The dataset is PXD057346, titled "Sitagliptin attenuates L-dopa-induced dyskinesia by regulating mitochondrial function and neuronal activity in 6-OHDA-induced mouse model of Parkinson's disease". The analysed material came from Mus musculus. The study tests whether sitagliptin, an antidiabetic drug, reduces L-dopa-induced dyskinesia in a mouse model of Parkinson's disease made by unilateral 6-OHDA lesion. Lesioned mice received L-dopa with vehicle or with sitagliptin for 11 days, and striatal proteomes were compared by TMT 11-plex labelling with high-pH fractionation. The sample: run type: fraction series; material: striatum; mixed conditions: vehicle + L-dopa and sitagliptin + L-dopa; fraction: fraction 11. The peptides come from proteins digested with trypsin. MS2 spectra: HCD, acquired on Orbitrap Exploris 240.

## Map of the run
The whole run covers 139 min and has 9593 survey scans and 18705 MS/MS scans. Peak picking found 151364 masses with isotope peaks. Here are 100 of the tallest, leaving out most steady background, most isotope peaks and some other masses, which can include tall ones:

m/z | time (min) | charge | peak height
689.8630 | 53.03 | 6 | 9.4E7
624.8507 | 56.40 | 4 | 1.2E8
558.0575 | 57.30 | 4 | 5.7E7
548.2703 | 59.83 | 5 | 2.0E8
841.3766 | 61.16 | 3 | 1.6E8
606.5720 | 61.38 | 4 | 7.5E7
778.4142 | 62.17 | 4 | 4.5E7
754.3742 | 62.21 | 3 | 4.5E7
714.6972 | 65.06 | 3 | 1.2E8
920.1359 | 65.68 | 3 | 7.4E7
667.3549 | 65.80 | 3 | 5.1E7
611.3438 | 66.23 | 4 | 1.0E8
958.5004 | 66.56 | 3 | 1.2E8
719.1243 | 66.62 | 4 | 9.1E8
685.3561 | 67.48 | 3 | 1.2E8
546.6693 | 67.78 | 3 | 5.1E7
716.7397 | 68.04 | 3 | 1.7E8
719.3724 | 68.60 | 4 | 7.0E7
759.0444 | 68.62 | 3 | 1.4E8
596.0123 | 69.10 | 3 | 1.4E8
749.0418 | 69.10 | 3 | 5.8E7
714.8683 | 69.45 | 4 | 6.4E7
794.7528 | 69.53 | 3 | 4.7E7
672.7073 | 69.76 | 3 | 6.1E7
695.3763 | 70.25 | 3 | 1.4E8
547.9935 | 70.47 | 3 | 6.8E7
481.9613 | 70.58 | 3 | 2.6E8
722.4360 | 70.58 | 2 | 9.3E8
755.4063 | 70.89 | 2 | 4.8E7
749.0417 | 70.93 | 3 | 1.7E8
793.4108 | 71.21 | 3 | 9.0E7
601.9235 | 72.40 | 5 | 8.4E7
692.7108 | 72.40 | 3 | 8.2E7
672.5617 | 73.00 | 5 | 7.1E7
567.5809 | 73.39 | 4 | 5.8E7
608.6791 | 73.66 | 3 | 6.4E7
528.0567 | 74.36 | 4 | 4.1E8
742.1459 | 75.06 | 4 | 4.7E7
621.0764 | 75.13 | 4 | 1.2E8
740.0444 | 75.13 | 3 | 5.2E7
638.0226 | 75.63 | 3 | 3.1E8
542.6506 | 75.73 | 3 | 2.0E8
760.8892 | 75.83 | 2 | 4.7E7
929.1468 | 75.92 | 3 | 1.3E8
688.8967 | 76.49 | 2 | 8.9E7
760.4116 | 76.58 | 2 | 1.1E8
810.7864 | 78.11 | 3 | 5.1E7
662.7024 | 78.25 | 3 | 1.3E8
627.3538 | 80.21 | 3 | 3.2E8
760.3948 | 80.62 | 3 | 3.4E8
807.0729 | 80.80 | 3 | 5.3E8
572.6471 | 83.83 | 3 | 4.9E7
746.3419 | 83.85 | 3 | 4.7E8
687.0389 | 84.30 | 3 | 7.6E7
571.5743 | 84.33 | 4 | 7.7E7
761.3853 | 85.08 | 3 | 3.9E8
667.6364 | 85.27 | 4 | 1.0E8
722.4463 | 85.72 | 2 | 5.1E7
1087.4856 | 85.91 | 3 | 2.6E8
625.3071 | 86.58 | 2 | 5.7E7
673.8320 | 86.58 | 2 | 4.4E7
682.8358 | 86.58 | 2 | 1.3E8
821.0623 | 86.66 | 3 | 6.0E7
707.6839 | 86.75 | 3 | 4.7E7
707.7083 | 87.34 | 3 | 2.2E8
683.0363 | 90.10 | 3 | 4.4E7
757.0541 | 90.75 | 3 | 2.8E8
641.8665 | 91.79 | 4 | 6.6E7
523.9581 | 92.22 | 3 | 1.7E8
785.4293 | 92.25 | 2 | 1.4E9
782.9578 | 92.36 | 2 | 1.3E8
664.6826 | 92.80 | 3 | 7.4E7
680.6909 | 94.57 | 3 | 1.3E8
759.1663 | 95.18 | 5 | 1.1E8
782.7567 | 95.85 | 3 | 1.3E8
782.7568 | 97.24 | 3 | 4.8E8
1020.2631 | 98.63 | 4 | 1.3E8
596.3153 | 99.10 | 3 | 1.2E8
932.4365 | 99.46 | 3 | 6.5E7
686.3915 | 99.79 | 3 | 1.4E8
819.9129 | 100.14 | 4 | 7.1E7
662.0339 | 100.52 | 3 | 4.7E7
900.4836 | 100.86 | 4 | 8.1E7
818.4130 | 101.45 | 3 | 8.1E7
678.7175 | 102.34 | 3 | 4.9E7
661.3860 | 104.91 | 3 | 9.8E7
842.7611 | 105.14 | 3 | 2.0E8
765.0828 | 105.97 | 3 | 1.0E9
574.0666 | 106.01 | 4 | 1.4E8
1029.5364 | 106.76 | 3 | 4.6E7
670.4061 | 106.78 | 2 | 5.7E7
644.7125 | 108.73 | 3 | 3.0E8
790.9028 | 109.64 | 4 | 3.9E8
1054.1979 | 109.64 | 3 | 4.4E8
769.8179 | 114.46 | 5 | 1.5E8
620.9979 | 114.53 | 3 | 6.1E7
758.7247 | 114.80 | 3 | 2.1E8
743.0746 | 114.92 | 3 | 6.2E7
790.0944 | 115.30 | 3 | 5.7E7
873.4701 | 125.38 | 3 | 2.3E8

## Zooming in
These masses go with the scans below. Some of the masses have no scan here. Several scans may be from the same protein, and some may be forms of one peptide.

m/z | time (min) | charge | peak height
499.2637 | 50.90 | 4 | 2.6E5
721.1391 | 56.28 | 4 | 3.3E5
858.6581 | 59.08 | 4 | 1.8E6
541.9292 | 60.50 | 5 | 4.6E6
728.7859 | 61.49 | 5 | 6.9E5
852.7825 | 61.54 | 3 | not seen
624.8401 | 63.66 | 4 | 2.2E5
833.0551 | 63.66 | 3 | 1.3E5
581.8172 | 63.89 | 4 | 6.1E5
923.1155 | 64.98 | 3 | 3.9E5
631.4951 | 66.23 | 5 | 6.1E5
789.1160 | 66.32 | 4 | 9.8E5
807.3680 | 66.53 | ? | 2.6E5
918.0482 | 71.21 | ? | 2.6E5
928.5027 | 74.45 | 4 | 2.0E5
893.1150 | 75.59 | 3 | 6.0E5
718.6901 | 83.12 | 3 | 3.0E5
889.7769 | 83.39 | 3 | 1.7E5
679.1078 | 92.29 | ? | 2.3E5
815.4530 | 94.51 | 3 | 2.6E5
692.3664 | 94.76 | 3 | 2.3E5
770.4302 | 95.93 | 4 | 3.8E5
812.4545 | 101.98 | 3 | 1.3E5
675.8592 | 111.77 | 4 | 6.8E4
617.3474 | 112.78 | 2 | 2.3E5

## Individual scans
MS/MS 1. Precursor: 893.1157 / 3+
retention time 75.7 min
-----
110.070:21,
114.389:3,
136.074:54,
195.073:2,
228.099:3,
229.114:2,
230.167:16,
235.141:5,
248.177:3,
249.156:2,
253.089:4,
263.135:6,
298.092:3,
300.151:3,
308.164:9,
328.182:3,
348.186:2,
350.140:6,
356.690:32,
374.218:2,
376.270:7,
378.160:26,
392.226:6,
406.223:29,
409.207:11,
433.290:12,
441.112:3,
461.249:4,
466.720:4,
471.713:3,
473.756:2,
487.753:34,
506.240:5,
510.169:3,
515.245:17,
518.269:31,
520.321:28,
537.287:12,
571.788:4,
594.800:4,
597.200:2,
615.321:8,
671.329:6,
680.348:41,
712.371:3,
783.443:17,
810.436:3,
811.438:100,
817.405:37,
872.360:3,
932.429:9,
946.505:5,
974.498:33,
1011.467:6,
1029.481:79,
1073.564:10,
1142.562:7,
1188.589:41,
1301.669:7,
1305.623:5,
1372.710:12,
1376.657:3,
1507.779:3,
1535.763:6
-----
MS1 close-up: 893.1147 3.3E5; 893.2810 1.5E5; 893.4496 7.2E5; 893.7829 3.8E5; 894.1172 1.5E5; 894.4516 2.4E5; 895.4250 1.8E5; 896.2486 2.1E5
Ions assigned:
* 376.270 = y1+ +K[+229.1629]
* 433.290 = y2+ +G
* 520.321 = y3+ +S
* 680.348 = y4+ +C[+57.0215]
* 817.405 = y5+ +H
* 409.207 = y5++
* 932.429 = y6+ +N[+0.9840]
* 466.720 = y6++
* 1029.481 = y7+ +P
* 515.245 = y7++
* 1142.562 = y8+ +I
* 571.788 = y8++
* 1305.623 = y9+ +Y
* 1376.657 = y10+ +A
* 374.218 = b2+ +[+229.1629]-GS
* 461.249 = b3+ +S
* 518.269 = b4+ +G
* 615.321 = b5+ +P
* 712.371 = b6+ +P
* 811.438 = b7+ +V
* 974.498 = b8+ +Y
* 1073.564 = b9+ +V
* 1188.589 = b10+ +D
* 1301.669 = b11+ +L
* 1372.710 = b12+ +A
* 1535.763 = b13+ +Y
* 1011.467 = y7-H2O+
* 506.240 = y7-H2O++
* 783.443 = a7+
* 946.505 = a8+
* 1507.779 = a13+
* 229.114 = internal-DL
* 235.141 = internal-VY-CO
* 253.089 = internal-N[+0.9840]H
* 263.135 = internal-VY
* 298.092 = internal-HC[+57.0215]
* 300.151 = internal-DLA
* 328.182 = internal-VDL
* 348.186 = internal-LAY
* 350.140 = internal-PN[+0.9840]H
* 378.160 = internal-YVD
* 510.169 = internal-PN[+0.9840]HC[+57.0215]
* 597.200 = internal-PN[+0.9840]HC[+57.0215]S
* 671.329 = internal-PPVYVD
* 110.070 = H immonium
* 136.074 = Y immonium
* 230.167 = whole tag
Call: [+229.1629]-GSSGPPVYVDLAYIPN[+0.9840]HC[+57.0215]SGK[+229.1629], 0.99

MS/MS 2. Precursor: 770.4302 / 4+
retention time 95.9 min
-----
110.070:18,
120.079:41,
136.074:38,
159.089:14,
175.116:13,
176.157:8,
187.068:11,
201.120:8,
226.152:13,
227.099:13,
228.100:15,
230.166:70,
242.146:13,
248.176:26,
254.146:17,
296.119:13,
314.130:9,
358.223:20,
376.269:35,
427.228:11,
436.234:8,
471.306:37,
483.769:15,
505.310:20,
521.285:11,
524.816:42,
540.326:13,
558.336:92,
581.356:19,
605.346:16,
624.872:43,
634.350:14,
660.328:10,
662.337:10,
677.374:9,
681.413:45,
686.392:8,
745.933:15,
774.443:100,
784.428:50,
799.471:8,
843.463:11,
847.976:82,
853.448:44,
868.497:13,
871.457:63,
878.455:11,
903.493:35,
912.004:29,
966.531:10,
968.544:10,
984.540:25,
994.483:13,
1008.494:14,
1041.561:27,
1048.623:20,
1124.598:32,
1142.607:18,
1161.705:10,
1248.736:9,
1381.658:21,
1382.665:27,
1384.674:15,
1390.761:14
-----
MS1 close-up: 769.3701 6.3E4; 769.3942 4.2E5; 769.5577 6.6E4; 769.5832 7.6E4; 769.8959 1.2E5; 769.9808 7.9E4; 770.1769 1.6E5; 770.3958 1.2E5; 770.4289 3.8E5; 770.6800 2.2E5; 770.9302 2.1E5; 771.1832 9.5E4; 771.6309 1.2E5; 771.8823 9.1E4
Ions assigned:
* 376.269 = y1+ +K[+229.1629]
* 505.310 = y2+ +E
* 634.350 = y3+ +E
* 1048.623 = y5+ +GK[+229.1629]
* 524.816 = y5++
* 1161.705 = y6+ +L
* 581.356 = y6++
* 1248.736 = y7+ +S
* 624.872 = y7++
* 681.413 = y8++ +L
* 745.933 = y9++ +E
* 774.443 = y10++ +G
* 847.976 = y11++ +F
* 912.004 = y12++ +Q
* 968.544 = y13++ +L
* 358.223 = b1+ +[+229.1629]-Q
* 471.306 = b2+ +L
* 558.336 = b3+ +S
* 784.428 = b5+ +PE
* 871.457 = b6+ +S
* 984.540 = b7+ +L
* 1041.561 = b8+ +G
* 1142.607 = b9+ +T
* 903.493 = y12-NH3++
* 540.326 = b3-H2O+
* 853.448 = b6-H2O+
* 966.531 = b7-H2O+
* 1124.598 = b9-H2O+
* 843.463 = a6+
* 187.068 = internal-GE
* 201.120 = internal-LS
* 227.099 = internal-PE
* 242.146 = internal-LQ
* 296.119 = internal-SPE-H2O
* 314.130 = internal-SPE
* 120.079 = F immonium
* 230.166 = whole tag
Call: [+229.1629]-QLSPESLGTLQFGELSLGK[+229.1629]EEK[+229.1629] selected as M+1, 0.99

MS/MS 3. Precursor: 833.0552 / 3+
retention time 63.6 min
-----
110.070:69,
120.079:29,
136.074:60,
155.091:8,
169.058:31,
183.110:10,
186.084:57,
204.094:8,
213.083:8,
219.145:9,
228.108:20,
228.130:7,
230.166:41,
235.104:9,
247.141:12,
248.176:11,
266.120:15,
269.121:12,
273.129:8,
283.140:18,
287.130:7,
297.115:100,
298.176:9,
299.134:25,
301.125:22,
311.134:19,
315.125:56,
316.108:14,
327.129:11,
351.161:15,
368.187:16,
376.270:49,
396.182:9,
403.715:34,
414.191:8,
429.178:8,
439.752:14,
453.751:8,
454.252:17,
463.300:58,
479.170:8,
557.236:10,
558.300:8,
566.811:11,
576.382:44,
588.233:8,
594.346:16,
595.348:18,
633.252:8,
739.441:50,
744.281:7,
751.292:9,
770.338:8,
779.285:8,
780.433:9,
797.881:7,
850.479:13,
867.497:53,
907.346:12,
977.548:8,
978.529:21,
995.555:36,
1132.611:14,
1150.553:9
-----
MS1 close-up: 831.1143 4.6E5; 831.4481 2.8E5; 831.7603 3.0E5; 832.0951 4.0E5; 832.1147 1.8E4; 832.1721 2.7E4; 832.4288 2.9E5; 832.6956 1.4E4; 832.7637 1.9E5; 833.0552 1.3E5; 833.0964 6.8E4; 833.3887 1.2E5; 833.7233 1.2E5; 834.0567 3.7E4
Ions assigned:
* 376.270 = y1+ +K[+229.1629]
* 463.300 = y2+ +S
* 576.382 = y3+ +L
* 739.441 = y4+ +Y
* 867.497 = y5+ +Q
* 995.555 = y6+ +Q
* 1132.611 = y7+ +H
* 566.811 = y7++
* 315.125 = b3+ +EGQ
* 414.191 = b4+ +V
* 850.479 = y5-NH3+
* 977.548 = y6-H2O+
* 978.529 = y6-NH3+
* 558.300 = y7-NH3++
* 169.058 = b2-H2O+
* 297.115 = b3-H2O+
* 396.182 = b4-H2O+
* 287.130 = a3+
* 186.084 = internal-GQ
* 219.145 = internal-VF-CO
* 228.130 = internal-QV
* 235.104 = internal-YA
* 247.141 = internal-VF
* 266.120 = internal-HQ
* 273.129 = internal-YH-CO
* 283.140 = internal-FY-CO
* 299.134 = internal-YY-CO
* 301.125 = internal-YH
* 311.134 = internal-FY
* 316.108 = internal-AED
* 327.129 = internal-YY
* 429.178 = internal-YHQ
* 479.170 = internal-YAED
* 557.236 = internal-YHQQ
* 110.070 = H immonium
* 120.079 = F immonium
* 136.074 = Y immonium
* 230.166 = whole tag
Call: EGQVFYYAEDYHQQYLSK[+229.1629], 0.99

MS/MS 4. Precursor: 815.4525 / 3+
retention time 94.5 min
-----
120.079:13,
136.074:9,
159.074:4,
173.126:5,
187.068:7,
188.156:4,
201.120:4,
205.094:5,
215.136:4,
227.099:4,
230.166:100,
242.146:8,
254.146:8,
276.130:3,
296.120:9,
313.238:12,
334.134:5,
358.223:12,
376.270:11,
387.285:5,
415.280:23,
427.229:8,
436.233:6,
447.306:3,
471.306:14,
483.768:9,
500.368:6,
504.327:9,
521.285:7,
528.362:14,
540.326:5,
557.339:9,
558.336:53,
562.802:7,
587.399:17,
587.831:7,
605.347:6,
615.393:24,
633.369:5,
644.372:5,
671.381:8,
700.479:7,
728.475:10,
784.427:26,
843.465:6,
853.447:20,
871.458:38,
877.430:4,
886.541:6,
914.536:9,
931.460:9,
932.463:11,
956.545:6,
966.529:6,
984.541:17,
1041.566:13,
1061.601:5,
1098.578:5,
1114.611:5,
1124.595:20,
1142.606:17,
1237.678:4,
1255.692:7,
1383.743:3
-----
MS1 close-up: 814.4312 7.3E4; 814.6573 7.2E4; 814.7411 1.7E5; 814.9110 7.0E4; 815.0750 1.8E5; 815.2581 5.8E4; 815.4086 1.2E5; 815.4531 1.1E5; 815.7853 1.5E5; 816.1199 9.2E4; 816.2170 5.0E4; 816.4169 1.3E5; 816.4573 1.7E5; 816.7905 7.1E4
Ions assigned: none
Call: unidentified

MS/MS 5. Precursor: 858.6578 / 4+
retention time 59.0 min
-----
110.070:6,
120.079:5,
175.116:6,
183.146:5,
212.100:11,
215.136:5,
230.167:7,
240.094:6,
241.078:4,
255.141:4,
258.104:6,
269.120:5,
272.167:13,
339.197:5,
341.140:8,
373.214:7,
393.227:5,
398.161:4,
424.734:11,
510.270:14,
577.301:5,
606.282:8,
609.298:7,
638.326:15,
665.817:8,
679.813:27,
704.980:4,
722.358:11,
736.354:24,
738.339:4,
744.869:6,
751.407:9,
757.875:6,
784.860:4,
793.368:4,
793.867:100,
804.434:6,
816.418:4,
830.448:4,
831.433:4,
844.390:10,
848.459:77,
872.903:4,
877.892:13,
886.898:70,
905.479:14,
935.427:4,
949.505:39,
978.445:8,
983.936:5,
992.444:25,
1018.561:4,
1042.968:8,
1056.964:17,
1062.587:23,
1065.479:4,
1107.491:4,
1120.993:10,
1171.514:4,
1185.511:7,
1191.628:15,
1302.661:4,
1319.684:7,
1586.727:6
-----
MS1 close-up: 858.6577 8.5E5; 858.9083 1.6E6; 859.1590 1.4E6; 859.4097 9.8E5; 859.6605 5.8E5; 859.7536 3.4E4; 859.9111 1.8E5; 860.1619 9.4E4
Ions assigned:
* 175.116 = y1+ +R
* 272.167 = y2+ +P
* 373.214 = y3+ +T
* 510.270 = y4+ +H
* 638.326 = y5+ +Q
* 751.407 = y6+ +L
* 848.459 = y7+ +P
* 424.734 = y7++
* 949.505 = y8+ +T
* 1062.587 = y9+ +I
* 1191.628 = y10+ +E
* 1319.684 = y11+ +Q
* 393.227 = b1+ +[+229.1629]-Y
* 609.298 = b3+ +SE
* 738.339 = b4+ +E
* 606.282 = b8++
* 679.813 = b9++ +F
* 736.354 = b10++ +L
* 1586.727 = b11+ +D
* 793.867 = b11++
* 886.898 = b13++ +EG
* 935.427 = b14++ +P
* 992.444 = b15++ +N
* 1056.964 = b16++ +E
* 1120.993 = b17++ +Q
* 1185.511 = b18++ +E
* 255.141 = y2-NH3+
* 830.448 = y7-H2O+
* 831.433 = y7-NH3+
* 1302.661 = y11-NH3+
* 784.860 = b11-H2O++
* 877.892 = b13-H2O++
* 983.936 = b15-NH3++
* 212.100 = internal-PN
* 215.136 = internal-IT
* 240.094 = internal-EQ-H2O
* 258.104 = internal-EQ
* 269.120 = internal-GPN
* 339.197 = internal-PLQ
* 341.140 = internal-PNE
* 398.161 = internal-EGPN
* 577.301 = internal-PLQHT
* 110.070 = H immonium
* 120.079 = F immonium
* 230.167 = whole tag
Call: [+229.1629]-YSEERESTFLDEGPNEQEITPLQHTPR, 0.99

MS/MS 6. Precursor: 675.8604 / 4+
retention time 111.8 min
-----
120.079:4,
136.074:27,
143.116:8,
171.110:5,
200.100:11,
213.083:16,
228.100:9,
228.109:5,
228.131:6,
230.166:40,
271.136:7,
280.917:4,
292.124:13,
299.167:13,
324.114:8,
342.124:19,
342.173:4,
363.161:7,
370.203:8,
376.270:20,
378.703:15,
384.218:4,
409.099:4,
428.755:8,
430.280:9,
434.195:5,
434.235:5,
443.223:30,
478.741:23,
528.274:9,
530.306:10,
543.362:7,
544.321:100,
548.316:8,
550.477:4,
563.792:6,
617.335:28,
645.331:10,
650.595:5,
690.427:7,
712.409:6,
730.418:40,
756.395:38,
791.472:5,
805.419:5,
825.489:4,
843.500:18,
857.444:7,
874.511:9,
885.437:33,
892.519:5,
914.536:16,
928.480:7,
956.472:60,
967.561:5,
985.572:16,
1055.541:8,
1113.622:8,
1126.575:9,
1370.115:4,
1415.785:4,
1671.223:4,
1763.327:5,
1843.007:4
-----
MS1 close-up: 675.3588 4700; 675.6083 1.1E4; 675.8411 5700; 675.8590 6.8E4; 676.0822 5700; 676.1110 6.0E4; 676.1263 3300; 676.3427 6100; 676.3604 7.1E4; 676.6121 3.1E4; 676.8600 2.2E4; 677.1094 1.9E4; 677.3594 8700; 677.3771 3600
Ions assigned:
* 376.270 = y1+ +K[+229.1629]
* 548.316 = y3+ +GD
* 617.335 = y4+ +S[-18.0106]
* 730.418 = y5+ +L
* 843.500 = y6+ +I
* 914.536 = y7+ +A
* 985.572 = y8+ +A
* 1113.622 = y9+ +Q
* 430.280 = b2+ +[+229.1629]-SI
* 544.321 = b3+ +N
* 756.395 = b5+ +PD
* 885.437 = b6+ +E
* 956.472 = b7+ +A
* 1055.541 = b8+ +V
* 1126.575 = b9+ +A
* 530.306 = y3-H2O+
* 712.409 = y5-H2O+
* 825.489 = y6-H2O+
* 967.561 = y8-H2O+
* 857.444 = a6+
* 928.480 = a7+
* 143.116 = internal-AV-CO
* 171.110 = internal-AV
* 200.100 = internal-QA
* 213.083 = internal-PD
* 228.131 = internal-IN
* 271.136 = internal-QAA
* 292.124 = internal-AYG
* 299.167 = internal-AVQ
* 324.114 = internal-PDE-H2O
* 342.124 = internal-PDE
* 363.161 = internal-AYGA
* 370.203 = internal-AAVQ
* 384.218 = internal-QAAI
* 136.074 = Y immonium
* 230.166 = whole tag
Call: [+229.1629]-SINPDEAVAYGAAVQAAILS[-18.0106]GDK[+229.1629], 0.75; else [+229.1629]-SINPDEAVAYGAAVQAAILSGD[-18.0106]K[+229.1629], 0.10

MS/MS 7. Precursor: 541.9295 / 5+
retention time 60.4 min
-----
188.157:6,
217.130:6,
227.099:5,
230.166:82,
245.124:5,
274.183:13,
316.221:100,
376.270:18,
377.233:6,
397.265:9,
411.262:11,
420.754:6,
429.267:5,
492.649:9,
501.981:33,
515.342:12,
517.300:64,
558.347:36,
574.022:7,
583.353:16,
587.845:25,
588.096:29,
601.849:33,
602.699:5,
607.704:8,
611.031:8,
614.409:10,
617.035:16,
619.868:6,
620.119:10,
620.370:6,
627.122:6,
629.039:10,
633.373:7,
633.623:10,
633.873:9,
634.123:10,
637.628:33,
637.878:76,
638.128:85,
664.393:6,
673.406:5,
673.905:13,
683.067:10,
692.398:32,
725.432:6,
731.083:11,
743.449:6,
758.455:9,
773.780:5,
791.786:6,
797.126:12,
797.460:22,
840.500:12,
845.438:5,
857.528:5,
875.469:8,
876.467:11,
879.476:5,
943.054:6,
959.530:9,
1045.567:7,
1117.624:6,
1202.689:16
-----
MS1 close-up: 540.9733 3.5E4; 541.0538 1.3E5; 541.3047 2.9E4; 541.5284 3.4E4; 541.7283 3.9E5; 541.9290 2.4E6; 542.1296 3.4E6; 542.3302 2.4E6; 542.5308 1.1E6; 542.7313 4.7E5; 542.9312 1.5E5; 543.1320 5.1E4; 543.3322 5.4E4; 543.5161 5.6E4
Ions assigned:
* 376.270 = y1+ +K[+229.1629]
* 316.221 = y3++ +VR
* 857.528 = y5+ +PE
* 429.267 = y5++
* 1202.689 = y8+ +PFT
* 601.849 = y8++
* 558.347 = y10+++ +LK[+229.1629]
* 943.054 = y12++ +PD
* 629.039 = y12+++
* 377.233 = b1+ +[+229.1629]-F
* 411.262 = b3++ +SK[+229.1629]
* 517.300 = b5++ +PD
* 501.981 = b7+++ +LK[+229.1629]
* 583.353 = b9+++ +PF
* 617.035 = b10+++ +T
* 692.398 = b12+++ +PE
* 515.342 = y2-NH3+
* 614.409 = y3-NH3+
* 743.449 = y4-NH3+
* 840.500 = y5-NH3+
* 420.754 = y5-NH3++
* 217.130 = internal-PF-CO
* 227.099 = internal-PE
* 245.124 = internal-PF
* 230.166 = whole tag
Call: [+229.1629]-FSK[+229.1629]PDLK[+229.1629]PFTPEVRK[+229.1629], 0.99

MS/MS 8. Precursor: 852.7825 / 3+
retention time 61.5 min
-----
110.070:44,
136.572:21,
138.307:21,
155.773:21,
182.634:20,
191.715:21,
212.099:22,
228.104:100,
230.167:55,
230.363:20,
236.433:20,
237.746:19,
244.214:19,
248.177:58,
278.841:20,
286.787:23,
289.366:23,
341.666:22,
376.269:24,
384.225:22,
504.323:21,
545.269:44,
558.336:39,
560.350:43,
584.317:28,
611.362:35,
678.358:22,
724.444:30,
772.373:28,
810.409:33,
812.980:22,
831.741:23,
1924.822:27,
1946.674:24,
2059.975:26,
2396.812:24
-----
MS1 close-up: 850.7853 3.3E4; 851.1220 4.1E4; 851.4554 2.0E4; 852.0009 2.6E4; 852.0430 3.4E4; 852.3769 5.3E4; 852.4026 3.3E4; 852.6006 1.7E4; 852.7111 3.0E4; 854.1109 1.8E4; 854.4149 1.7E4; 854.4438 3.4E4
Ions assigned: none
Call: no peptide assigned

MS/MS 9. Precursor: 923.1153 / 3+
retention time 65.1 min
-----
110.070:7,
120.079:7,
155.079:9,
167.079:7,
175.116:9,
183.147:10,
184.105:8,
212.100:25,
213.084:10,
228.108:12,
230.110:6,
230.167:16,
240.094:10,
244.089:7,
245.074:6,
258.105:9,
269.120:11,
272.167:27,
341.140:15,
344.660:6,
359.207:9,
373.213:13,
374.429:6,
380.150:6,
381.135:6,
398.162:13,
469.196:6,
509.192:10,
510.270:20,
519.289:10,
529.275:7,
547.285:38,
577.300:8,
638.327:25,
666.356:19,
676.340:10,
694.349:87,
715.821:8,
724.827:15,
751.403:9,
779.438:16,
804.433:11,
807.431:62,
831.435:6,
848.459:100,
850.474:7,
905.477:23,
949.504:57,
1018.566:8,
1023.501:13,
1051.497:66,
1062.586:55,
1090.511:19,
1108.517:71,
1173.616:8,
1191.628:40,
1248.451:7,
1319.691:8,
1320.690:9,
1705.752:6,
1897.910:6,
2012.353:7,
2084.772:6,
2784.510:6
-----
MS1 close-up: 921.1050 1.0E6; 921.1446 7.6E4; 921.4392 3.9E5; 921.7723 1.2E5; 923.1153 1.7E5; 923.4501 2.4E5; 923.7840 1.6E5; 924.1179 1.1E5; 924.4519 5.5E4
Against scan 5, this peptide measures about 664.28 Da lighter. Recurring here: scan 5's y4+, y5+, y6+, y7+, y8+, y9+, y10+ and y11+.
Ions assigned:
* 175.116 = y1+ +R
* 272.167 = y2+ +P
* 373.213 = y3+ +T
* 510.270 = y4+ +H
* 638.327 = y5+ +Q
* 751.403 = y6+ +L
* 848.459 = y7+ +P
* 949.504 = y8+ +T
* 1062.586 = y9+ +I
* 1191.628 = y10+ +E
* 1319.691 = y11+ +Q
* 359.207 = b1+ +[+229.1629]-E
* 547.285 = b3+ +ST
* 694.349 = b4+ +F
* 807.431 = b5+ +L
* 1051.497 = b7+ +DE
* 1108.517 = b8+ +G
* 1705.752 = b13+
* 831.435 = y7-NH3+
* 1173.616 = y10-H2O+
* 529.275 = b3-H2O+
* 676.340 = b4-H2O+
* 1090.511 = b8-H2O+
* 519.289 = a3+
* 666.356 = a4+
* 779.438 = a5+
* 1023.501 = a7+
* 155.079 = internal-GP
* 184.105 = internal-PN-CO
* 212.100 = internal-PN
* 230.110 = internal-EQ-CO
* 240.094 = internal-EQ-H2O
* 244.089 = internal-NE
* 245.074 = internal-DE
* 258.105 = internal-EQ
* 269.120 = internal-GPN
* 341.140 = internal-PNE
* 398.162 = internal-EGPN
* 469.196 = internal-PNEQ
* 577.300 = internal-PLQHT
* 110.070 = H immonium
* 120.079 = F immonium
* 230.167 = whole tag
* 1320.690 = y11+ M+1
Call: [+229.1629]-ESTFLDEGPNEQEITPLQHTPR, 0.99

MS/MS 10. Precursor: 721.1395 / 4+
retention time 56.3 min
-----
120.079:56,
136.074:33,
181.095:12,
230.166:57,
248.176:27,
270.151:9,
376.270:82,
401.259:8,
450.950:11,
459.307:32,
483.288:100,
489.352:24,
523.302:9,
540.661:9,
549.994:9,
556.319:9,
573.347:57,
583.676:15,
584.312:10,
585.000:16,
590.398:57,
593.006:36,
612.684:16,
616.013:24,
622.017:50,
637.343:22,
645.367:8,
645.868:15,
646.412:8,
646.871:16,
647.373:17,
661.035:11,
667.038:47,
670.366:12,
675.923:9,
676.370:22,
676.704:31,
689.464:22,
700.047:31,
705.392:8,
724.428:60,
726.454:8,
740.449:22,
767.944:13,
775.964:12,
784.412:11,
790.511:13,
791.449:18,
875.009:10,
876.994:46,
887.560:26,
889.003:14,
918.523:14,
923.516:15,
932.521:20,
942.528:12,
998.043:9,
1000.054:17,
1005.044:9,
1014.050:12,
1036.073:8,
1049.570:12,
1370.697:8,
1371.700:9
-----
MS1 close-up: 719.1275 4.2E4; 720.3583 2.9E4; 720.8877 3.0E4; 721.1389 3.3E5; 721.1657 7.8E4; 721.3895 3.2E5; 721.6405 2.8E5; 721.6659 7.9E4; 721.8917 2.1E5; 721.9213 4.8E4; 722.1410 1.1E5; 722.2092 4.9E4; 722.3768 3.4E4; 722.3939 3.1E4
Ions assigned:
* 376.270 = y1+ +K[+229.1629]
* 523.302 = y2+ +M[+15.9949]
* 637.343 = y3+ +N
* 784.412 = y4+ +F
* 401.259 = b3++ +[+229.1629]-DK[+229.1629]V
* 724.428 = b7++
* 483.288 = b7+++
* 767.944 = b8++ +S
* 549.994 = b9+++ +L
* 889.003 = b10++ +E
* 593.006 = b10+++
* 932.521 = b11++ +S
* 622.017 = b11+++
* 1014.050 = b12++ +Y
* 676.370 = b12+++
* 1049.570 = b13++ +A
* 700.047 = b13+++
* 459.307 = y2-CH4SO+
* 573.347 = y3-CH4SO+
* 791.449 = y5-CH4SO+
* 1370.697 = y10-CH4SO+
* 923.516 = b11-H2O++
* 1005.044 = b12-H2O++
* 120.079 = F immonium
* 136.074 = Y immonium
* 230.166 = whole tag
* 676.704 = b12+++ M+1
* 1371.700 = y10-CH4SO+ M+1
Call: [+229.1629]-DK[+229.1629]VSSK[+229.1629]N[+0.9840]SLESYAFNM[+15.9949]K[+229.1629], 0.95

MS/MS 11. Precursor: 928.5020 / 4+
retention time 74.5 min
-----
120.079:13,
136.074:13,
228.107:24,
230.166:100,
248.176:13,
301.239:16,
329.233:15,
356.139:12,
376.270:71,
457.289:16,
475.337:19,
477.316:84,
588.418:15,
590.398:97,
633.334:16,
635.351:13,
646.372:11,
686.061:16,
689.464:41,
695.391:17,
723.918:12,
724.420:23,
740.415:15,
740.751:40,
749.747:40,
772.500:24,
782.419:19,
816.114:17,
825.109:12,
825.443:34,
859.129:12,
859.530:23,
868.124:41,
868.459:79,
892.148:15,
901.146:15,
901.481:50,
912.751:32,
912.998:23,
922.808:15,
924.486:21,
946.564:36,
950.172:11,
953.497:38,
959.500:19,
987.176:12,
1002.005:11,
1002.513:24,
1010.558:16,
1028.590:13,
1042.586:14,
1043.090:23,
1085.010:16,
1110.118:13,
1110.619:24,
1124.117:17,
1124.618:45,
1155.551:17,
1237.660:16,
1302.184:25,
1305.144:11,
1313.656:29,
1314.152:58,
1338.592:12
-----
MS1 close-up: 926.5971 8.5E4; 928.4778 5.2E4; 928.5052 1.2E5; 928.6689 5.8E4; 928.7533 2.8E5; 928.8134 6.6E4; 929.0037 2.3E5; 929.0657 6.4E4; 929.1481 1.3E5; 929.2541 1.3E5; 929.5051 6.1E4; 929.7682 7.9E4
Ions assigned:
* 376.270 = y1+ +K[+229.1629]
* 477.316 = y2+ +T
* 590.398 = y3+ +L
* 689.464 = y4+ +V
* 1010.558 = y7+ +SSM[+15.9949]
* 329.233 = b1+ +[+229.1629]-V
* 457.289 = b2+ +Q
* 646.372 = b11+++
* 1042.586 = b12++ +F
* 695.391 = b12+++
* 1124.117 = b13++ +Y
* 749.747 = b13+++
* 825.109 = b15+++ +PE
* 868.124 = b16+++ +E
* 901.146 = b17+++ +V
* 772.500 = y5-CH4SO+
* 859.530 = y6-CH4SO+
* 946.564 = y7-CH4SO+
* 301.239 = a1+
* 1237.660 = p+++
* 356.139 = internal-PEE
* 120.079 = F immonium
* 136.074 = Y immonium
* 230.166 = whole tag
* 825.443 = b15+++ M+1
* 868.459 = b16+++ M+1
* 1043.090 = b12++ M+1
* 1124.618 = b13++ M+1
Call: [+229.1629]-VQVEYK[+229.1629]GETK[+229.1629]SFYPEEVSSM[+15.9949]VLTK[+229.1629], 0.99

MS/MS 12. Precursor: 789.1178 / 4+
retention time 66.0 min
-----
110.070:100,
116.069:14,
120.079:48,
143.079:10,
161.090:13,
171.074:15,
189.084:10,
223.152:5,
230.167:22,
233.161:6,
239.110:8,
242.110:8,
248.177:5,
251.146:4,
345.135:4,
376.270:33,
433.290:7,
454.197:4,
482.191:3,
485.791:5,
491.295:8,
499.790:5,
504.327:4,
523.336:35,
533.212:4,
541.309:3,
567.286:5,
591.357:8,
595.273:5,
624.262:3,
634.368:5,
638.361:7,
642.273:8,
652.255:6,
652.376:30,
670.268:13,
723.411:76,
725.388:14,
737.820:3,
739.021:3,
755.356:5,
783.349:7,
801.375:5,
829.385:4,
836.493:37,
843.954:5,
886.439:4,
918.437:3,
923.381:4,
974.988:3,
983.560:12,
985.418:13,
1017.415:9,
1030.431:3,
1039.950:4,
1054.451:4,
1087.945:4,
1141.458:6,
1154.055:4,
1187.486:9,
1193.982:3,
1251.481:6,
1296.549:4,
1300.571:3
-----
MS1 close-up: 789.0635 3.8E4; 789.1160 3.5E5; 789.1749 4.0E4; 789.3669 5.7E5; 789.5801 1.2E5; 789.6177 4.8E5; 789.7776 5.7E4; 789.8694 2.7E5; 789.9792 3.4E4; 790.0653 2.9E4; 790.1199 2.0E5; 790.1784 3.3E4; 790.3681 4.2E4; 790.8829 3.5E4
Ions assigned:
* 376.270 = y1+ +K[+229.1629]
* 523.336 = y2+ +F
* 652.376 = y3+ +E
* 723.411 = y4+ +A
* 836.493 = y5+ +I
* 983.560 = y6+ +F
* 189.084 = b2+ +ST
* 533.212 = b6+
* 670.268 = b7+ +H
* 783.349 = b8+ +L
* 1141.458 = b12+
* 1017.415 = b19++
* 634.368 = y3-H2O+
* 171.074 = b2-H2O+
* 242.110 = b3-H2O+
* 652.255 = b7-H2O+
* 161.090 = a2+
* 642.273 = a7+
* 755.356 = a8+
* 223.152 = internal-HL-CO
* 239.110 = internal-TH
* 251.146 = internal-HL
* 345.135 = internal-TAGD
* 110.070 = H immonium
* 120.079 = F immonium
* 230.167 = whole tag
Call: STAGDTHLGGEDFDNRM[+15.9949]VNHFIAEFK[+229.1629], 0.90

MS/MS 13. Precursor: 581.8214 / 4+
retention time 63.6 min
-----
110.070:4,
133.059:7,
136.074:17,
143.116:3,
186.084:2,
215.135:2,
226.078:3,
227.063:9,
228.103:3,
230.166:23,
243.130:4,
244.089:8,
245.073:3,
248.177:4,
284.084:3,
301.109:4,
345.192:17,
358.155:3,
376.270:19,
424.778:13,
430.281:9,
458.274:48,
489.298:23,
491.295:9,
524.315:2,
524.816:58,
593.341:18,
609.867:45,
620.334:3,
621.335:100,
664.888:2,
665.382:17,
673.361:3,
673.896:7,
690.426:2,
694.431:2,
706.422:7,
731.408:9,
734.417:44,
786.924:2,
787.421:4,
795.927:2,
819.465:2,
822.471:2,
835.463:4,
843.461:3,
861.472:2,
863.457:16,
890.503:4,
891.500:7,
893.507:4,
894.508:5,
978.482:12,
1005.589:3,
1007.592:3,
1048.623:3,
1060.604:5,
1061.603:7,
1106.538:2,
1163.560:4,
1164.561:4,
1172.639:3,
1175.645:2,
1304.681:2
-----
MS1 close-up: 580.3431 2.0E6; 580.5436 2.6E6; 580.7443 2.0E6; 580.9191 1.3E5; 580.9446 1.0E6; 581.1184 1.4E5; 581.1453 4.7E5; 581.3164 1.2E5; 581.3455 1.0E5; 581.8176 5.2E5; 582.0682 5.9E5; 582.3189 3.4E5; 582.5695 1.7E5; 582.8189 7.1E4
Ions assigned:
* 376.270 = y1+ +K[+229.1629]
* 491.295 = y2+ +D
* 424.778 = y3++ +K[+229.1629]
* 489.298 = y4++ +E
* 1048.623 = y5+ +A
* 524.816 = y5++
* 609.867 = y7++ +GL
* 673.896 = y8++ +Q
* 731.408 = y9++ +D
* 795.927 = y10++ +E
* 345.192 = b1+ +[+229.1629]-D
* 458.274 = b2+ +L
* 621.335 = b3+ +Y
* 734.417 = b4+ +L
* 863.457 = b5+ +E
* 978.482 = b6+ +D
* 1106.538 = b7+ +Q
* 1163.560 = b8+ +G
* 664.888 = y8-H2O++
* 665.382 = y8-NH3++
* 786.924 = y10-H2O++
* 787.421 = y10-NH3++
* 843.461 = y11-H2O++
* 430.281 = a2+
* 593.341 = a3+
* 706.422 = a4+
* 835.463 = a5+
* 186.084 = internal-QG
* 215.135 = internal-LE-CO
* 227.063 = internal-ED-H2O
* 243.130 = internal-LE
* 244.089 = internal-DQ
* 245.073 = internal-ED
* 301.109 = internal-DQG
* 358.155 = internal-LED
* 673.361 = internal-AEK[+229.1629]D
* 136.074 = Y immonium
* 230.166 = whole tag
* 1164.561 = b8+ M+1
Call: [+229.1629]-DLYLEDQGLAEK[+229.1629]DK[+229.1629], 0.99

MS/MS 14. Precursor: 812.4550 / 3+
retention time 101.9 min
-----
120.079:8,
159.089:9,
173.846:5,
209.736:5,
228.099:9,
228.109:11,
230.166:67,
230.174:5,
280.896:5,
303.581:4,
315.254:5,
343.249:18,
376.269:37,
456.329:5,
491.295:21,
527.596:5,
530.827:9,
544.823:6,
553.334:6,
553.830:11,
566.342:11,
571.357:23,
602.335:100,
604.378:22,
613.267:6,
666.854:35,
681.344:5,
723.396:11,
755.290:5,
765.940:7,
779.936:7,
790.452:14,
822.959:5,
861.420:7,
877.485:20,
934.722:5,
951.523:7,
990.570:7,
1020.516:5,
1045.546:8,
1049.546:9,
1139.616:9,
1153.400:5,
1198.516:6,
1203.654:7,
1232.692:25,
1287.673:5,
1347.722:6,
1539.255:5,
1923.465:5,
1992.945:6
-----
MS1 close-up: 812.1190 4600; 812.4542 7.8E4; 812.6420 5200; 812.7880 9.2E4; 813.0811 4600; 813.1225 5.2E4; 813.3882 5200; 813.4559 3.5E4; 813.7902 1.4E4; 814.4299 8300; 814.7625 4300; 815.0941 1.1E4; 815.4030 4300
Ions assigned:
* 376.269 = y1+ +K[+229.1629]
* 491.295 = y2+ +D
* 604.378 = y3+ +L
* 790.452 = y4+ +W
* 877.485 = y5+ +S
* 990.570 = y6+ +I
* 1232.692 = y8+ +EI
* 1347.722 = y9+ +N[+0.9840]
* 343.249 = b1+ +[+229.1629]-I
* 456.329 = b2+ +L
* 571.357 = b3+ +D
* 544.823 = b5++ +K[+229.1629]C[+57.0215]
* 1203.654 = b6+ +N[+0.9840]
* 602.335 = b6++
* 666.854 = b7++ +E
* 723.396 = b8++ +I
* 779.936 = b9++ +I
* 315.254 = a1+
* 159.089 = W immonium
* 230.166 = whole tag
Call: [+229.1629]-ILDK[+229.1629]C[+57.0215]N[+0.9840]EIISWLDK[+229.1629], 0.99

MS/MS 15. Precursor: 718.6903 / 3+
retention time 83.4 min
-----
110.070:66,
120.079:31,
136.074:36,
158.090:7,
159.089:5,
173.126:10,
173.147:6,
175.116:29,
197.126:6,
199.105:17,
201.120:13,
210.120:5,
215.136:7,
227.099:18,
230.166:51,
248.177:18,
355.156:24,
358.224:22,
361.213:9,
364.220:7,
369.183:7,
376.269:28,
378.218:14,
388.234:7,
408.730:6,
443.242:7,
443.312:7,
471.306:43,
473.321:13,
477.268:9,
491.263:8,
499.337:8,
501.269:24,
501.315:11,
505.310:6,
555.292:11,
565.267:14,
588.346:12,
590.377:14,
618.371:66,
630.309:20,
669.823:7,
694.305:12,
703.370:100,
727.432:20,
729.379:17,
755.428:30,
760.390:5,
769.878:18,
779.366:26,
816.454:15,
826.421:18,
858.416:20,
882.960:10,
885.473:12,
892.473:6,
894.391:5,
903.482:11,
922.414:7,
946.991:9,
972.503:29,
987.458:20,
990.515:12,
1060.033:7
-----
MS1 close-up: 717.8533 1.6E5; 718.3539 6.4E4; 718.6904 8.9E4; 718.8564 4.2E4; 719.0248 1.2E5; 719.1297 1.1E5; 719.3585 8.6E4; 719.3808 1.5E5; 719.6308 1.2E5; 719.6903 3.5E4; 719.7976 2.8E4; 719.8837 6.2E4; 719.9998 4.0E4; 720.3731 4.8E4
Ions assigned:
* 175.116 = y1+ +R
* 361.213 = y3+ +SV
* 565.267 = y5+ +GM[+15.9949]
* 694.305 = y6+ +E
* 922.414 = y8+ +EV
* 388.234 = b2+ +[+229.1629]-AS
* 501.315 = b3+ +L
* 588.346 = b4+ +S
* 703.370 = b5+ +D
* 816.454 = b6+ +L
* 903.482 = b7+ +S
* 990.515 = b8+ +S
* 158.090 = y1-NH3+
* 501.269 = y5-CH4SO+
* 630.309 = y6-CH4SO+
* 729.379 = y7-CH4SO+
* 858.416 = y8-CH4SO+
* 987.458 = y9-CH4SO+
* 885.473 = b7-H2O+
* 972.503 = b8-H2O+
* 473.321 = a3+
* 230.166 = whole tag
Call: [+229.1629]-ASLSDLSSLEEVEGM[+15.9949]SVR, 0.99

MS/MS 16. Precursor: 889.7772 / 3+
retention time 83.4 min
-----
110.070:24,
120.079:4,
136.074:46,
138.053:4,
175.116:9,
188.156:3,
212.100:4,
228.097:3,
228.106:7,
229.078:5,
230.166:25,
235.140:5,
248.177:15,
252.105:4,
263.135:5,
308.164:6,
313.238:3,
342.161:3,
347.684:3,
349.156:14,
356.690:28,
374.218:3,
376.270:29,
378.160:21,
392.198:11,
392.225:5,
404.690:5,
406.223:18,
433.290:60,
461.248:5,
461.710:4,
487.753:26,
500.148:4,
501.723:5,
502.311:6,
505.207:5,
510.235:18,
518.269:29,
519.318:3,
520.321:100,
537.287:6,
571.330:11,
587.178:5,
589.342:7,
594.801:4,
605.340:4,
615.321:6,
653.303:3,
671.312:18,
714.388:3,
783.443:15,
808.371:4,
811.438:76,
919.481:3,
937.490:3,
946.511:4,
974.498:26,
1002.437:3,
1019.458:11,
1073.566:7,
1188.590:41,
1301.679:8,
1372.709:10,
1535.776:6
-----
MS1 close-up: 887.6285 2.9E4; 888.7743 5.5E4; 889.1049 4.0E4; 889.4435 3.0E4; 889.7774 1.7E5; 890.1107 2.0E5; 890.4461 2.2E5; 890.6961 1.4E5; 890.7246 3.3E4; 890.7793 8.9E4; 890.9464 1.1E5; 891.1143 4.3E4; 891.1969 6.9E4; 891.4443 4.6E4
Against scan 1, the neutral mass is about 10.02 Da lighter. The peaks in common include that scan's b9+, b10+, b11+, b12+, b13+, y1+, y2+ and y3+. Moved by the same mass, divided by the ion's charge: scan 1's y6++ to 461.710, y7+ to 1019.458, y7++ to 510.235.
Ions assigned:
* 376.270 = y1+ +K[+229.1629]
* 433.290 = y2+ +G
* 520.321 = y3+ +S
* 671.312 = y4+ +C[+47.9847]
* 808.371 = y5+ +H
* 404.690 = y5++
* 461.710 = y6++ +N
* 1019.458 = y7+ +P
* 510.235 = y7++
* 374.218 = b2+ +[+229.1629]-GS
* 461.248 = b3+ +S
* 518.269 = b4+ +G
* 615.321 = b5+ +P
* 811.438 = b7+ +PV
* 974.498 = b8+ +Y
* 1073.566 = b9+ +V
* 1188.590 = b10+ +D
* 1301.679 = b11+ +L
* 1372.709 = b12+ +A
* 1535.776 = b13+ +Y
* 502.311 = y3-H2O+
* 653.303 = y4-H2O+
* 1002.437 = y7-NH3+
* 501.723 = y7-NH3++
* 783.443 = a7+
* 946.511 = a8+
* 212.100 = internal-PN
* 235.140 = internal-VY-CO
* 252.105 = internal-NH
* 263.135 = internal-VY
* 349.156 = internal-PNH
* 378.160 = internal-YVD
* 500.148 = internal-PNHC[+47.9847]
* 587.178 = internal-PNHC[+47.9847]S
* 110.070 = H immonium
* 136.074 = Y immonium
* 230.166 = whole tag
Call: [+229.1629]-GSSGPPVYVDLAYIPNHC[+47.9847]SGK[+229.1629], 0.90

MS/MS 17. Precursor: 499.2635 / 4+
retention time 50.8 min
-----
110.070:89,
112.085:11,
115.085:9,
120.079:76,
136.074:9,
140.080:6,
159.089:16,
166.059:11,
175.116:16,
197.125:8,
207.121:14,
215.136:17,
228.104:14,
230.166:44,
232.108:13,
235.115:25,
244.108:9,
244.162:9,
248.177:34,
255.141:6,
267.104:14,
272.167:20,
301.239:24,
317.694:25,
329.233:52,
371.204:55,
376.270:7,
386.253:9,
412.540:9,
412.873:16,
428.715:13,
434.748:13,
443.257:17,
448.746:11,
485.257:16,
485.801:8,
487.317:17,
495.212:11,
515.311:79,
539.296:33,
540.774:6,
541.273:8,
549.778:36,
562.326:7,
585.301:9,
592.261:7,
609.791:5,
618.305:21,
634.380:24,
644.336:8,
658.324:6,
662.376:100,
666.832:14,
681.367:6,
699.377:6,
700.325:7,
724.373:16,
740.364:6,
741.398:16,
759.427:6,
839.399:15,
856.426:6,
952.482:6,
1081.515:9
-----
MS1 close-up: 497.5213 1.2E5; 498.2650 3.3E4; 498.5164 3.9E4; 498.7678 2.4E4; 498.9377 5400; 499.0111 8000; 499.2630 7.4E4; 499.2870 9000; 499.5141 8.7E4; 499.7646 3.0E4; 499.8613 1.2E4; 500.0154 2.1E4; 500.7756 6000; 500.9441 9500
Ions assigned:
* 175.116 = y1+ +R
* 272.167 = y2+ +P
* 741.398 = y7+
* 371.204 = y7++
* 856.426 = y8+ +D
* 428.715 = y8++
* 485.257 = y9++ +L
* 549.778 = y10++ +E
* 618.305 = y11++ +H
* 412.540 = y11+++
* 666.832 = y12++ +P
* 740.364 = y13++ +F
* 329.233 = b1+ +[+229.1629]-V
* 515.311 = b2+ +W
* 662.376 = b3+ +F
* 759.427 = b4+ +P
* 448.746 = b5++ +H
* 255.141 = y2-NH3+
* 539.296 = y5-NH3+
* 724.373 = y7-NH3+
* 839.399 = y8-NH3+
* 952.482 = y9-NH3+
* 1081.515 = y10-NH3+
* 540.774 = y10-H2O++
* 609.791 = y11-NH3++
* 658.324 = y12-NH3++
* 301.239 = a1+
* 487.317 = a2+
* 634.380 = a3+
* 207.121 = internal-PH-CO
* 235.115 = internal-PH
* 267.104 = internal-HE
* 495.212 = internal-HELD
* 592.261 = internal-PHELD
* 110.070 = H immonium
* 112.085 = R-NH3 immonium
* 120.079 = F immonium
* 159.089 = W immonium
* 230.166 = whole tag
* 541.273 = y10-H2O++ M+1
Call: [+229.1629]-VWFPHELDGQGARPR, 0.99

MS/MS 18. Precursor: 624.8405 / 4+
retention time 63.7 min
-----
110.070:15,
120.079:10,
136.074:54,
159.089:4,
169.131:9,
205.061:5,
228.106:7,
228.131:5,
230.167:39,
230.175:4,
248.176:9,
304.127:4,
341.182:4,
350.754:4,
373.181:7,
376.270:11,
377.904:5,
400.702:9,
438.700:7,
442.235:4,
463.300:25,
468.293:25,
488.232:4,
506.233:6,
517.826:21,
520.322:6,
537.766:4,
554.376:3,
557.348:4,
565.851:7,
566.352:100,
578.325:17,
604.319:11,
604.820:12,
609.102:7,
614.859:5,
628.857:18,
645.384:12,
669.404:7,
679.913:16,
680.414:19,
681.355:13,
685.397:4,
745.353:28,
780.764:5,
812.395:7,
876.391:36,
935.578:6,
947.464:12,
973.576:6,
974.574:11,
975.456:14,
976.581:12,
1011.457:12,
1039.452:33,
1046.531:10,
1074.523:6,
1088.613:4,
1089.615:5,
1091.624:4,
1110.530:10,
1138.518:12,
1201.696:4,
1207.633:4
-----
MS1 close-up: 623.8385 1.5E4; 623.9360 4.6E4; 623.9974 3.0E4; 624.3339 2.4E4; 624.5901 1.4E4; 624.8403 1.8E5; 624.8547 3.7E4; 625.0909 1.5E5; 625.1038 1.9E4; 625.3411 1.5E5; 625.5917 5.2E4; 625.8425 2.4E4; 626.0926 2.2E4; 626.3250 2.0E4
Ions assigned:
* 376.270 = y1+ +K[+229.1629]
* 463.300 = y2+ +S
* 578.325 = y3+ +D
* 935.578 = y4+ +K[+229.1629]
* 468.293 = y4++
* 517.826 = y5++ +V
* 566.352 = y6++ +P
* 377.904 = y6+++
* 679.913 = y8++ +LN
* 205.061 = b2+ +M[+15.9949]G
* 304.127 = b3+ +V
* 745.353 = b7+
* 373.181 = b7++
* 876.391 = b8+ +M
* 438.700 = b8++
* 1039.452 = b9+ +Y
* 1138.518 = b10+ +V
* 557.348 = y6-H2O++
* 614.859 = y7-NH3++
* 681.355 = b7-CH4SO+
* 812.395 = b8-CH4SO+
* 975.456 = b9-CH4SO+
* 1074.523 = b10-CH4SO+
* 1011.457 = a9+
* 1110.530 = a10+
* 228.131 = internal-LN
* 442.235 = internal-GRLD
* 554.376 = internal-PVK[+229.1629]
* 669.404 = internal-PVK[+229.1629]D
* 136.074 = Y immonium
* 230.167 = whole tag
* 680.414 = y8++ M+1
Call: M[+15.9949]GVGRLDMYVLNPVK[+229.1629]DSK[+229.1629], 0.99

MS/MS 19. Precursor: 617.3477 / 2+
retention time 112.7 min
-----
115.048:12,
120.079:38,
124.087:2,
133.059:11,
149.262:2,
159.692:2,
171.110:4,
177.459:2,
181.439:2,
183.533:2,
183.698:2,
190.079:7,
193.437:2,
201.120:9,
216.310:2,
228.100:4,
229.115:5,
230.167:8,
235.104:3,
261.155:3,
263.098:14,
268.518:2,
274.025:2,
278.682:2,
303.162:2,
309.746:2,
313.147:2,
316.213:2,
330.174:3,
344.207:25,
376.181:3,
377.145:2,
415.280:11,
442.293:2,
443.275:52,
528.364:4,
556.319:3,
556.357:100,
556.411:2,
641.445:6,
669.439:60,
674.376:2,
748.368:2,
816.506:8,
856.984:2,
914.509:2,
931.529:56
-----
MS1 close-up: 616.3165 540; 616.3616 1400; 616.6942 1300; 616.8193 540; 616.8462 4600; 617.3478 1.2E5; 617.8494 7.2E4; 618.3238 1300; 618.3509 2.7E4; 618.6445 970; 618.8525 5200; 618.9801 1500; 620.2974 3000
Ions assigned:
* 133.059 = y2+ +GG
* 190.079 = y3+ +G
* 303.162 = y4+ +L
* 344.207 = b1+ +[+229.1629]-N
* 443.275 = b2+ +V
* 556.357 = b3+ +L
* 669.439 = b4+ +I
* 816.506 = b5+ +F
* 931.529 = b6+ +D
* 115.048 = y2-H2O+
* 914.509 = b6-NH3+
* 316.213 = a1+
* 415.280 = a2+
* 528.364 = a3+
* 641.445 = a4+
* 171.110 = internal-LG
* 201.120 = internal-DL-CO
* 229.115 = internal-DL
* 235.104 = internal-FD-CO
* 261.155 = internal-IF
* 263.098 = internal-FD
* 376.181 = internal-IFD
* 120.079 = F immonium
* 230.167 = whole tag
Call: [+229.1629]-NVLIFDLGGG, 0.99

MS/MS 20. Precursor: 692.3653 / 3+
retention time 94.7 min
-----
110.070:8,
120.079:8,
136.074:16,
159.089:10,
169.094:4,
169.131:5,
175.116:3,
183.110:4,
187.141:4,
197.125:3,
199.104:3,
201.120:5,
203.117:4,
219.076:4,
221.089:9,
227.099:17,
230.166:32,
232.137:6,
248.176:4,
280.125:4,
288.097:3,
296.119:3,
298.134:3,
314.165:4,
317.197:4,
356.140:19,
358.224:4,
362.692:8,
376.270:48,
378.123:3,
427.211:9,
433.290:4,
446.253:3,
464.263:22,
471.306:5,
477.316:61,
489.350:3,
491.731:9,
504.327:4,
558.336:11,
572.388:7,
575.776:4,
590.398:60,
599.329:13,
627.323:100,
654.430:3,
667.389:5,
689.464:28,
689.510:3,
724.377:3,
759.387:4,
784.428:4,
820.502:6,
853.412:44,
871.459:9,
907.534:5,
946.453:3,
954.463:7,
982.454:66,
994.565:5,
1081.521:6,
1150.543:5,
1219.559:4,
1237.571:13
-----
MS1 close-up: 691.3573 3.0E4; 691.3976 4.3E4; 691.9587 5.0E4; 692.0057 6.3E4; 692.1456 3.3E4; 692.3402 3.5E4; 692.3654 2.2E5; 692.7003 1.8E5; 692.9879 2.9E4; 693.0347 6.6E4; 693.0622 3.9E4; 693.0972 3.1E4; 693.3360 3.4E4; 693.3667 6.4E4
Relative to scan 11, the neutral mass is about 1635.90 Da lighter. Shared peaks include scan 11's y1+, y2+, y3+ and y4+.
Ions assigned:
* 376.270 = y1+ +K[+229.1629]
* 477.316 = y2+ +T
* 590.398 = y3+ +L
* 689.464 = y4+ +V
* 820.502 = y5+ +M
* 907.534 = y6+ +S
* 994.565 = y7+ +S
* 317.197 = b1+ +[+229.1629]-S
* 464.263 = b2+ +F
* 627.323 = b3+ +Y
* 724.377 = b4+ +P
* 853.412 = b5+ +E
* 982.454 = b6+ +E
* 1081.521 = b7+ +V
* 572.388 = y3-H2O+
* 446.253 = b2-H2O+
* 1150.543 = b8-H2O+
* 1237.571 = b9-H2O+
* 599.329 = a3+
* 954.463 = a6+
* 199.104 = internal-PE-CO
* 219.076 = internal-SM
* 227.099 = internal-PE
* 356.140 = internal-PEE
* 120.079 = F immonium
* 136.074 = Y immonium
* 230.166 = whole tag
Call: [+229.1629]-SFYPEEVSSMVLTK[+229.1629], 0.99

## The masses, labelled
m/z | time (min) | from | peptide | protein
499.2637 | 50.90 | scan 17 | [+229.1629]-VWFPHELDGQGARPR | Map1a
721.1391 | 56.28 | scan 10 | [+229.1629]-DK[+229.1629]VSSK[+229.1629]N[+0.9840]SLESYAFNM[+15.9949]K[+229.1629] | Hspa8
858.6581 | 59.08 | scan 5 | [+229.1629]-YSEERESTFLDEGPNEQEITPLQHTPR | Map1a
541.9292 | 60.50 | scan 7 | [+229.1629]-FSK[+229.1629]PDLK[+229.1629]PFTPEVRK[+229.1629] | Map1a
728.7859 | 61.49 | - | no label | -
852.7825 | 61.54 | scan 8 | no label | -
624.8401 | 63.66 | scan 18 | M[+15.9949]GVGRLDMYVLNPVK[+229.1629]DSK[+229.1629] | Map1a
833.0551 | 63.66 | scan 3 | EGQVFYYAEDYHQQYLSK[+229.1629] | Msra
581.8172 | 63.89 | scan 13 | [+229.1629]-DLYLEDQGLAEK[+229.1629]DK[+229.1629] | Map1a
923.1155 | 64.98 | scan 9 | [+229.1629]-ESTFLDEGPNEQEITPLQHTPR | Map1a
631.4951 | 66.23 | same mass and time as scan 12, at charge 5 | STAGDTHLGGEDFDNRM[+15.9949]VNHFIAEFK[+229.1629] | Hspa8
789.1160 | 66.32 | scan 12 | STAGDTHLGGEDFDNRM[+15.9949]VNHFIAEFK[+229.1629] | Hspa8
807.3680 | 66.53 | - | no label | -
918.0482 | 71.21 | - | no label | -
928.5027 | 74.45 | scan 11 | [+229.1629]-VQVEYK[+229.1629]GETK[+229.1629]SFYPEEVSSM[+15.9949]VLTK[+229.1629] | Hspa8
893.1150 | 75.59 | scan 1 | [+229.1629]-GSSGPPVYVDLAYIPN[+0.9840]HC[+57.0215]SGK[+229.1629] | Map1a
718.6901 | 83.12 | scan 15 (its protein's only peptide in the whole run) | [+229.1629]-ASLSDLSSLEEVEGM[+15.9949]SVR | Rnf34 (rests on one peptide)
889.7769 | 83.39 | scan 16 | [+229.1629]-GSSGPPVYVDLAYIPNHC[+47.9847]SGK[+229.1629] | Map1a
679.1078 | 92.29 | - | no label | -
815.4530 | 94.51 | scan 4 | no label | -
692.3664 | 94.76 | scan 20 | [+229.1629]-SFYPEEVSSMVLTK[+229.1629] | Hspa8
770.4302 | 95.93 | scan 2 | [+229.1629]-QLSPESLGTLQFGELSLGK[+229.1629]EEK[+229.1629] selected as M+1 | Map1a
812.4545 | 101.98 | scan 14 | [+229.1629]-ILDK[+229.1629]C[+57.0215]N[+0.9840]EIISWLDK[+229.1629] | Hspa8
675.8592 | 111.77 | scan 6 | [+229.1629]-SINPDEAVAYGAAVQAAILS[-18.0106]GDK[+229.1629] (site uncertain) | Hspa8
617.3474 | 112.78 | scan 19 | [+229.1629]-NVLIFDLGGG | Hspa8 (or a close relative)

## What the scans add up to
- Scans 1, 2, 5, 7, 9, 13, 16, 17 and 18: 8 peptides of Microtubule-associated protein 1A (Map1a, Q9QYR6). These scans cover residues 193-210, 459-473, 1203-1224, 1419-1432, 1678-1719 and 2658-2678 of its 2776 residues.
- Scans 6, 10, 11, 12, 14, 19 and 20: 7 peptides of Heat shock cognate 71 kDa protein (Hspa8, P63017). These scans cover residues 103-126, 194-203, 221-246, 362-384, 534-550 and 570-583 of its 646 residues. 1 of the peptides could also come from a close relative.